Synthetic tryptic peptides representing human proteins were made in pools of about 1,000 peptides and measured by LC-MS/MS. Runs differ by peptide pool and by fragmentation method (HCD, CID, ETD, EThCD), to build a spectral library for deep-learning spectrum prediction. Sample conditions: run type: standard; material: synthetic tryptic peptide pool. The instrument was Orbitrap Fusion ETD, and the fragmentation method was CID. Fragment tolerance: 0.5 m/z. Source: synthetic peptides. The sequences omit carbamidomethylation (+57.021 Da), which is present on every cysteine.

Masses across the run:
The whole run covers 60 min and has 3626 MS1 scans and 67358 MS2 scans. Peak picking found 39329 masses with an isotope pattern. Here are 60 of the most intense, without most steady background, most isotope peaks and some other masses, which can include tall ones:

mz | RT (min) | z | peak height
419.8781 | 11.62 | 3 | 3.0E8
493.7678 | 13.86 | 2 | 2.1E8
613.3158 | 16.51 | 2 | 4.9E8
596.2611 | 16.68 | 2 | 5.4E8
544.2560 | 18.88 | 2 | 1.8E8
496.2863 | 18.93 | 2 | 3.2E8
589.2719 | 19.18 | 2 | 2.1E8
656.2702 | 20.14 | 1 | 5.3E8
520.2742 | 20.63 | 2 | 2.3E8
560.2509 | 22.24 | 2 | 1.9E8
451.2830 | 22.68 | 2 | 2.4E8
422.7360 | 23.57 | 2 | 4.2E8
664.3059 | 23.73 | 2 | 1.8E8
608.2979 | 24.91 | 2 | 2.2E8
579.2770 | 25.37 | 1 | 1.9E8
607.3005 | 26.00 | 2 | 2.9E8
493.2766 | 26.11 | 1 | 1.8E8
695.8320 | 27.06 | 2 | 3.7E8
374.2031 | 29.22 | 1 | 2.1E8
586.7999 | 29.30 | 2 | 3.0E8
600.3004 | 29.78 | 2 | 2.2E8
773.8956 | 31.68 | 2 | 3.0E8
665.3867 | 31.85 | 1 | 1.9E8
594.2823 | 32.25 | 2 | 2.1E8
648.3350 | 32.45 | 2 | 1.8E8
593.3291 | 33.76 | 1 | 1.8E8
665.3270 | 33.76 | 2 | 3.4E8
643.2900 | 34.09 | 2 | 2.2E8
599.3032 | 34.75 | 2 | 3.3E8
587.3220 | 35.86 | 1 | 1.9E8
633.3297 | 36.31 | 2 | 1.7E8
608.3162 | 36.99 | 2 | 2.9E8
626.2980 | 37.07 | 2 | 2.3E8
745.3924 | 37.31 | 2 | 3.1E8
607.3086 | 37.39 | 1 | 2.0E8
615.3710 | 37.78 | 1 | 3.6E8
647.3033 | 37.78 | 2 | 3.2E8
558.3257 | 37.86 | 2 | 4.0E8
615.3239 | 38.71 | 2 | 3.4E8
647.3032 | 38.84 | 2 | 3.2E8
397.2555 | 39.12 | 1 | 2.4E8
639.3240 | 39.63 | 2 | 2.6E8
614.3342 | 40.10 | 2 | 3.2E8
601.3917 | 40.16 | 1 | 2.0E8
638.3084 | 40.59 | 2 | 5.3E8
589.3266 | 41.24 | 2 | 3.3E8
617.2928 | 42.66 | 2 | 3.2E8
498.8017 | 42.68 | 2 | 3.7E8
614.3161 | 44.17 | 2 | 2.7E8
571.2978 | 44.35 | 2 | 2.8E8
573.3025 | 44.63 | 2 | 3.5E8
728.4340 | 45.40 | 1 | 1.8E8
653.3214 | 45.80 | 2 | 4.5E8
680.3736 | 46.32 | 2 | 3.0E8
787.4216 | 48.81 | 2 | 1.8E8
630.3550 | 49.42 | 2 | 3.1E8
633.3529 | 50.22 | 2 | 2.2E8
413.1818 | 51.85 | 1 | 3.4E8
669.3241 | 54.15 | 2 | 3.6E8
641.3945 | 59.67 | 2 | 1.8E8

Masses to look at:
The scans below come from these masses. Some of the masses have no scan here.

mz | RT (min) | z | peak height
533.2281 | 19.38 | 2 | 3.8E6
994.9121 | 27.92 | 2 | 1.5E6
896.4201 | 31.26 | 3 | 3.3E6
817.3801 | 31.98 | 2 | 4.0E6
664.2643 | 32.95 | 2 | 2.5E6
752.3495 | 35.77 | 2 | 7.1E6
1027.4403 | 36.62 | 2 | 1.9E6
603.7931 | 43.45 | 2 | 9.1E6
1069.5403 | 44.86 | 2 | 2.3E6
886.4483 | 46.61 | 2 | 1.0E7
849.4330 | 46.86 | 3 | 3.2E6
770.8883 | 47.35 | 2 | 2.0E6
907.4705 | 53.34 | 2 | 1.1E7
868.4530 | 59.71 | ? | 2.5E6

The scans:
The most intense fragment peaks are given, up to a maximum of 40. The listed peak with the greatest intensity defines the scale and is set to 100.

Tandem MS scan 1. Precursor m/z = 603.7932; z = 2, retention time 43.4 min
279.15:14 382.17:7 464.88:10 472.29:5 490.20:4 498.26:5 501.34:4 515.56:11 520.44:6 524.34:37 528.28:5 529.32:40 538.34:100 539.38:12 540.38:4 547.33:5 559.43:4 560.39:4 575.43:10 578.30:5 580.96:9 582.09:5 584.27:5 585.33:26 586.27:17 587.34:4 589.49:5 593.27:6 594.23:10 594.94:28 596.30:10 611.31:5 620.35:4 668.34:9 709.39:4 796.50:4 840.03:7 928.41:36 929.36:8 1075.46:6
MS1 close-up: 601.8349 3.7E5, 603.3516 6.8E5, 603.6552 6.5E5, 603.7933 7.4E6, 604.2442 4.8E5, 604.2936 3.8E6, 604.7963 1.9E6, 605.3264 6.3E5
Peak labels: {"y2 +FL": 279.15, "y5 +GPY": 596.30, "y6 +L": 709.39, "y7 +S": 796.50, "y10^2 +SHE": 575.43, "b5": 498.26, "b6 +L": 611.31, "b7 +G": 668.34, "b9 +PY": 928.41, "b9^2": 464.88, "b10 +F": 1075.46, "b10^2": 538.34, "y5-H2O": 578.30, "b6-H2O": 593.27, "b10-H2O^2": 529.32, "parent-H2O^2": 594.94, "b9 M+1": 929.36}
Sequence: GSHESLGPYFL
Estimated probability: 99%

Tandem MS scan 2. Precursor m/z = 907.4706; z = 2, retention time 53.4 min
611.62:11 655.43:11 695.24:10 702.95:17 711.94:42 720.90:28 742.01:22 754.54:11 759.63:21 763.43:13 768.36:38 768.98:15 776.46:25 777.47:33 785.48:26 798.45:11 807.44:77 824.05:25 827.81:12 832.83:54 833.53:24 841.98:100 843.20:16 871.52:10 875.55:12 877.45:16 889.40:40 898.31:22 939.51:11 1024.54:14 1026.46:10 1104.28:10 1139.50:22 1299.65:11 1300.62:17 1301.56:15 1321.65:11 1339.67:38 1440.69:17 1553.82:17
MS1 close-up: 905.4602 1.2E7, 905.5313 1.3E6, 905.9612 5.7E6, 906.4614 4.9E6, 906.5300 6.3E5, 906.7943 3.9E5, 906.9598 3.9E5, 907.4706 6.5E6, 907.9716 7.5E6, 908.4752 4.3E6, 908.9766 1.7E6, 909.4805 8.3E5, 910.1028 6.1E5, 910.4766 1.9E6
Peak labels: {"y14^2": 807.44, "b8": 877.45, "b9 +F": 1024.54, "b10 +D": 1139.50, "b12 +SL": 1339.67, "b13 +T": 1440.69, "b13^2": 720.90, "b14 +L": 1553.82, "b14^2": 777.47, "y14-H2O^2": 798.45, "b12-H2O": 1321.65, "b15^2 or y15-H2O^2": 841.98, "parent-H2O^2": 898.31}
Sequence: LSPNQSHLFDSLTLEL
Estimated probability: 99%

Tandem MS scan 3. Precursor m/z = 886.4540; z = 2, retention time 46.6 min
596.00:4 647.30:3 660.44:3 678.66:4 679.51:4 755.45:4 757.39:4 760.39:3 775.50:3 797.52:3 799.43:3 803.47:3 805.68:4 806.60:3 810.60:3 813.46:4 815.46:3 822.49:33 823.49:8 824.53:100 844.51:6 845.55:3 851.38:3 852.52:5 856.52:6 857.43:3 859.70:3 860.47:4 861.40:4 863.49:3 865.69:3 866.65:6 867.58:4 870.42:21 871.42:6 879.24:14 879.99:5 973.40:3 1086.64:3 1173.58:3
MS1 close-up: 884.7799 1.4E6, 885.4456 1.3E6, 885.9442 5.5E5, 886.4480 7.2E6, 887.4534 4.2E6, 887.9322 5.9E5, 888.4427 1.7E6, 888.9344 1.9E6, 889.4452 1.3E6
Peak labels: no assignments
Sequence: unidentified

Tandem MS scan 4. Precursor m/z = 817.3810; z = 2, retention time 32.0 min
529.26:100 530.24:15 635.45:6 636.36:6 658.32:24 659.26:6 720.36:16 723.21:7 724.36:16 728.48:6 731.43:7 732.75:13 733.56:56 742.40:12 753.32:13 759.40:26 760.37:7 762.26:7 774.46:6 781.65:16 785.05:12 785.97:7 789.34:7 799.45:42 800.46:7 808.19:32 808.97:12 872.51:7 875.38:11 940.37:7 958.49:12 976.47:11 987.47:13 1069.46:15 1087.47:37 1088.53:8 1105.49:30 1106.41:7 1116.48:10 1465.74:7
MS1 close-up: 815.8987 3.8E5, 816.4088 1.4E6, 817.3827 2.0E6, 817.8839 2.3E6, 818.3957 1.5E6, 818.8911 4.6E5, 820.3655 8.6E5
Peak labels: {"y4": 529.26, "y5 +E": 658.32, "y6 +T": 759.40, "y7 +L": 872.51, "y8 +D": 987.47, "y9 +E": 1116.48, "y12^2 +SEL": 723.21, "b7": 762.26, "b8 +L": 875.38, "b9 +T": 976.47, "b10 +E": 1105.49, "y6-NH3": 742.40, "b9-H2O": 958.49, "b10-H2O": 1087.47, "parent-H2O^2": 808.19, "y4 M+1": 530.24, "y5 M+1": 659.26, "y6 M+1": 760.37, "b10-H2O M+1": 1088.53, "b10 M+1": 1106.41}
Sequence: STSELEDLTEPEQR
Estimated probability: 99%

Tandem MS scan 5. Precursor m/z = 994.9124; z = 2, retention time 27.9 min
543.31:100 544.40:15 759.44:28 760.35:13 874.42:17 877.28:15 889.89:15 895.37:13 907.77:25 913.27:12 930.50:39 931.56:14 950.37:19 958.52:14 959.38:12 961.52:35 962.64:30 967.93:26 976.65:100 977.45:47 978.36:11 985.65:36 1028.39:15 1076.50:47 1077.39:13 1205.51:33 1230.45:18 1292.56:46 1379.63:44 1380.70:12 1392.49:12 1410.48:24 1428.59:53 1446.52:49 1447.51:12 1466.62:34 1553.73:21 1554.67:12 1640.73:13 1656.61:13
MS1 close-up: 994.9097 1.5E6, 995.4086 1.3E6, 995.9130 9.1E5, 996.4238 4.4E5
Peak labels: {"y4": 543.31, "y6 +SE": 759.44, "y7 +D": 874.42, "y8 +S": 961.52, "y9 +D": 1076.50, "y10 +E": 1205.51, "y11 +S": 1292.56, "y12 +S": 1379.63, "y13 +S": 1466.62, "y14 +S": 1553.73, "y15 +S": 1640.73, "y17^2 +SS": 907.77, "b10": 913.27, "b11 +D": 1028.39, "b13 +SD": 1230.45, "b15 +SE": 1446.52, "b17 +PL": 1656.61, "b10-H2O": 895.37, "b15-H2O": 1428.59, "parent-H2O^2": 985.65, "y4 M+1": 544.40, "y6 M+1": 760.35, "y9 M+1": 1077.39, "y12 M+1": 1380.70, "b15 M+1": 1447.51, "y14 M+1": 1554.67}
Sequence: SSSSSSSSSEDSDSEPLWK
Estimated probability: 99%

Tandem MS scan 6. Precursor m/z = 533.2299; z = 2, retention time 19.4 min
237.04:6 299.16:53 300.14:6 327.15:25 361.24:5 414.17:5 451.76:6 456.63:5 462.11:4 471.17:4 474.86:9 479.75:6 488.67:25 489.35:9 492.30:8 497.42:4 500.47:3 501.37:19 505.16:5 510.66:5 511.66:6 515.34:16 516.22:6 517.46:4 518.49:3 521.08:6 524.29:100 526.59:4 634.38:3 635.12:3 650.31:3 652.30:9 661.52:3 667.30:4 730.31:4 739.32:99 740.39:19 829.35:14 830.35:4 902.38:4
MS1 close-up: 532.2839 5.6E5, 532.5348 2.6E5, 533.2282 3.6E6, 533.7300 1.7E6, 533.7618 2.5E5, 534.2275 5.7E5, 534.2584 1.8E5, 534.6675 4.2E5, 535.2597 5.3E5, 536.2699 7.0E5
Peak labels: {"y2 +M[+15.9949]A": 237.04, "y4 +RV": 492.30, "y5 +C": 652.30, "y6 +S": 739.32, "y7 +Y": 902.38, "y7^2": 451.76, "b2 +YY": 327.15, "b3 +S": 414.17, "b5 +CR": 730.31, "b6 +V": 829.35, "b7^2 +M[+15.9949]": 488.67, "a2": 299.16, "parent-H2O^2": 524.29, "y6 M+1": 740.39, "b6 M+1": 830.35}
Sequence: YYSCRVM[+15.9949]A
Estimated probability: 99%

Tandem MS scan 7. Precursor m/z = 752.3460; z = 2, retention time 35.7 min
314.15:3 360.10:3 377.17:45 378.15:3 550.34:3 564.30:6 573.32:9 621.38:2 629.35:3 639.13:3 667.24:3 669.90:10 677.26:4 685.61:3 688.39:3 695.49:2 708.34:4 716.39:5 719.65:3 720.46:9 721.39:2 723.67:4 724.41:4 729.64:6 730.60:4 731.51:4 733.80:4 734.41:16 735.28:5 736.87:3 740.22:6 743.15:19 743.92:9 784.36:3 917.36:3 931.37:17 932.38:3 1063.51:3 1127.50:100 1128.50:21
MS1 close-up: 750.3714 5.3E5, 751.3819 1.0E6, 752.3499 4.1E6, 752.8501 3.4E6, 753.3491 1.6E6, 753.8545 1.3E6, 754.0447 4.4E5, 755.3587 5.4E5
Peak labels: {"y3 +PNF": 377.17, "y5 +PV": 573.32, "y6 +M[+15.9949]": 720.46, "b5": 564.30, "b6 +G": 621.38, "b7 +Y": 784.36, "b8 +M[+15.9949]": 931.37, "b10 +PV": 1127.50, "b12^2 +PN": 669.90, "y3-NH3": 360.10, "parent-H2O^2": 743.15, "y3 M+1": 378.15, "y6 M+1": 721.39, "b8 M+1": 932.38, "b10 M+1": 1128.50}
Sequence: LPHSEGYM[+15.9949]PVPNF
Estimated probability: 90%

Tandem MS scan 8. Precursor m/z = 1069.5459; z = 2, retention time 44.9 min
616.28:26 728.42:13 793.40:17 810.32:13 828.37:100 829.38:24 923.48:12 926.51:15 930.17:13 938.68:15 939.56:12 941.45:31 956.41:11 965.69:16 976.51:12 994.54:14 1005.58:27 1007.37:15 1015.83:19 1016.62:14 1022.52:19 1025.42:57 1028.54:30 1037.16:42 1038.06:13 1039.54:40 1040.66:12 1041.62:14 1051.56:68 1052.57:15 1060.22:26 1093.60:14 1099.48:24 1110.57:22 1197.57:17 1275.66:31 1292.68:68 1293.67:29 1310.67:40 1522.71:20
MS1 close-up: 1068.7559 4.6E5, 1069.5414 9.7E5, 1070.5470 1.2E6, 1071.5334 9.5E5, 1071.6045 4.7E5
Peak labels: {"y6": 616.28, "y8 +PD": 828.37, "y9 +L": 941.45, "y10 +S": 1028.54, "y11 +A": 1099.48, "y19^2": 1005.58, "b8": 926.51, "b9 +I": 1039.54, "b10 +A": 1110.57, "b11 +S": 1197.57, "b12 +L": 1310.67, "b14 +PD": 1522.71, "y8-H2O": 810.32, "y9-H2O": 923.48, "b9-NH3": 1022.52, "b10-NH3": 1093.60, "b12-H2O": 1292.68, "y8 M+1": 829.38, "b9 M+1": 1040.66}
Sequence: QAEIAHLYIASLPDPQEATA
Estimated probability: 99%

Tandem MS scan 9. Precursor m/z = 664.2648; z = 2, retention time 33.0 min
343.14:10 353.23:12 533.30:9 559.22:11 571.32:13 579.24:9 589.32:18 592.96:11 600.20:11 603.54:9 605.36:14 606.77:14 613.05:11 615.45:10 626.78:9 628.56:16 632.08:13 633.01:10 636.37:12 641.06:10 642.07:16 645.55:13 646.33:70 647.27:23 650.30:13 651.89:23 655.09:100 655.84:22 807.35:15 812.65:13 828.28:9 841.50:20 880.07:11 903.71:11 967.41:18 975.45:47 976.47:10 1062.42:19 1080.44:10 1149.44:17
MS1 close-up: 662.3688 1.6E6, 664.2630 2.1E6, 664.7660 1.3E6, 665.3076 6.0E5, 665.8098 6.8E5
Peak labels: {"y3 +SSC": 353.23, "y7": 807.35, "y8 +C": 967.41, "y9 +I": 1080.44, "b7": 828.28, "b8 +F": 975.45, "b9 +S": 1062.42, "b10 +S": 1149.44, "b3-H2O": 343.14, "parent-H2O^2": 655.09, "b8 M+1": 976.47}
Sequence: CSICGHLFSSC
Estimated probability: 99%

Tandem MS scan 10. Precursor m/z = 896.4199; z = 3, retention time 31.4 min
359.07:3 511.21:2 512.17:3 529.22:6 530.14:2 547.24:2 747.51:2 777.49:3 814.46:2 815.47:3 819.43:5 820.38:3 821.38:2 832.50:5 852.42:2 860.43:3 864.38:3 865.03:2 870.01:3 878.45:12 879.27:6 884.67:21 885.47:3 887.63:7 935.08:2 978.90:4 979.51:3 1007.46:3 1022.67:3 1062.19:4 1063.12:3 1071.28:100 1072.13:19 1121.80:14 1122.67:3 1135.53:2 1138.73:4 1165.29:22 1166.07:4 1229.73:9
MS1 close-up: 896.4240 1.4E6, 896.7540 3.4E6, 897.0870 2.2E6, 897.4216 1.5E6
Peak labels: {"y7": 819.43, "y14^2": 815.47, "y18^2": 1022.67, "y19^2 +P": 1071.28, "y20^2 +T": 1121.80, "y21^2 +S": 1165.29, "y22^2 +E": 1229.73, "b3 +NDE": 359.07, "b5 +ST": 547.24, "b16^2": 878.45, "b17^2 +I": 935.08, "b5-H2O": 529.22, "y7 M+1": 820.38}
Sequence: NDESTPSPTEVHSLCTISNQETIK
Estimated probability: 90%

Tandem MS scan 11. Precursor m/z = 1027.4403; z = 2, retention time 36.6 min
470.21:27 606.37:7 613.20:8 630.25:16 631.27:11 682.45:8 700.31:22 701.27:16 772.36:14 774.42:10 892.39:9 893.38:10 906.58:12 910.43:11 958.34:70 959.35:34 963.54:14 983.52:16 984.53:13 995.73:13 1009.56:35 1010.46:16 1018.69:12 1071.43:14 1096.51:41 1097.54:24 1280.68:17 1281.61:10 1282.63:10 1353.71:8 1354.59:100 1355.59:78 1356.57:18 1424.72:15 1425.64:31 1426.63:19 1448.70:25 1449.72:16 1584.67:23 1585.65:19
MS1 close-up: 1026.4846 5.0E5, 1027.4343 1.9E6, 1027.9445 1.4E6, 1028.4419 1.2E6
Peak labels: {"y4": 470.21, "y5 +C": 630.25, "y6 +A": 701.27, "y7 +A": 772.36, "y9 +GE": 958.34, "y10 +I": 1071.43, "y12 +PW": 1354.59, "y13 +A": 1425.64, "y16^2 +QEE": 906.58, "b6": 700.31, "b8 +PW": 983.52, "b9 +I": 1096.51, "b11 +GE": 1282.63, "b12 +A": 1353.71, "b13 +A": 1424.72, "b14 +C": 1584.67, "y5-NH3": 613.20, "b6-H2O": 682.45, "parent-H2O^2": 1018.69, "y9 M+1": 959.35, "b8 M+1": 984.53, "b9 M+1": 1097.54, "y12 M+1": 1355.59, "y13 M+1": 1426.63, "b14 M+1": 1585.65}
Sequence: LEQEEAPWIGEAACPGCH
Estimated probability: 99%

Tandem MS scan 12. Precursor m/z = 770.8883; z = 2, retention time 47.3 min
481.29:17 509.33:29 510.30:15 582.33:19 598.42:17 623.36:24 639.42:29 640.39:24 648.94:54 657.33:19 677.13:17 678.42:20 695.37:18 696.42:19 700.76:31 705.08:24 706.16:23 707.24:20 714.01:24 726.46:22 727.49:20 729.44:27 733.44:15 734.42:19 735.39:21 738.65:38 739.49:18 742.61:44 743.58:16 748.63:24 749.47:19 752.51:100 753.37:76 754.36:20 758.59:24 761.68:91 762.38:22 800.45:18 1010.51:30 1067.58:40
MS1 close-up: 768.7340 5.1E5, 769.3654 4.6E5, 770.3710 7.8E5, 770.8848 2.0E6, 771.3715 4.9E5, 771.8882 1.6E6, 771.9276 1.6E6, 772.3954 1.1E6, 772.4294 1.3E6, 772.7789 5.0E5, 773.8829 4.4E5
Peak labels: {"y4": 481.29, "y5 +T": 582.33, "y6 +M[+15.9949]": 729.44, "y7 +A": 800.45, "y9 +PL": 1010.51, "y10 +G": 1067.58, "y11^2 +Q": 598.42, "y12^2 or b12^2": 648.94, "parent-H2O^2": 761.68}
Sequence: DETQGPLAM[+15.9949]TVHLL
Estimated probability: 99%

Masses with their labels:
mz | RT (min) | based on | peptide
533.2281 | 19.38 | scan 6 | YYSCRVM[+15.9949]A
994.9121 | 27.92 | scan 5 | SSSSSSSSSEDSDSEPLWK
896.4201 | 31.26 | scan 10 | NDESTPSPTEVHSLCTISNQETIK
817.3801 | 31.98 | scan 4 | STSELEDLTEPEQR
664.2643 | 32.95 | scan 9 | CSICGHLFSSC
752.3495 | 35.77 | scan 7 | LPHSEGYM[+15.9949]PVPNF
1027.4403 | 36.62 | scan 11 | LEQEEAPWIGEAACPGCH
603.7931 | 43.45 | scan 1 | GSHESLGPYFL
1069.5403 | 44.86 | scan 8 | QAEIAHLYIASLPDPQEATA
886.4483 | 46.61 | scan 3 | unassigned
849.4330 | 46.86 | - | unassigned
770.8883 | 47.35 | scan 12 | DETQGPLAM[+15.9949]TVHLL
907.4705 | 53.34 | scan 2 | LSPNQSHLFDSLTLEL
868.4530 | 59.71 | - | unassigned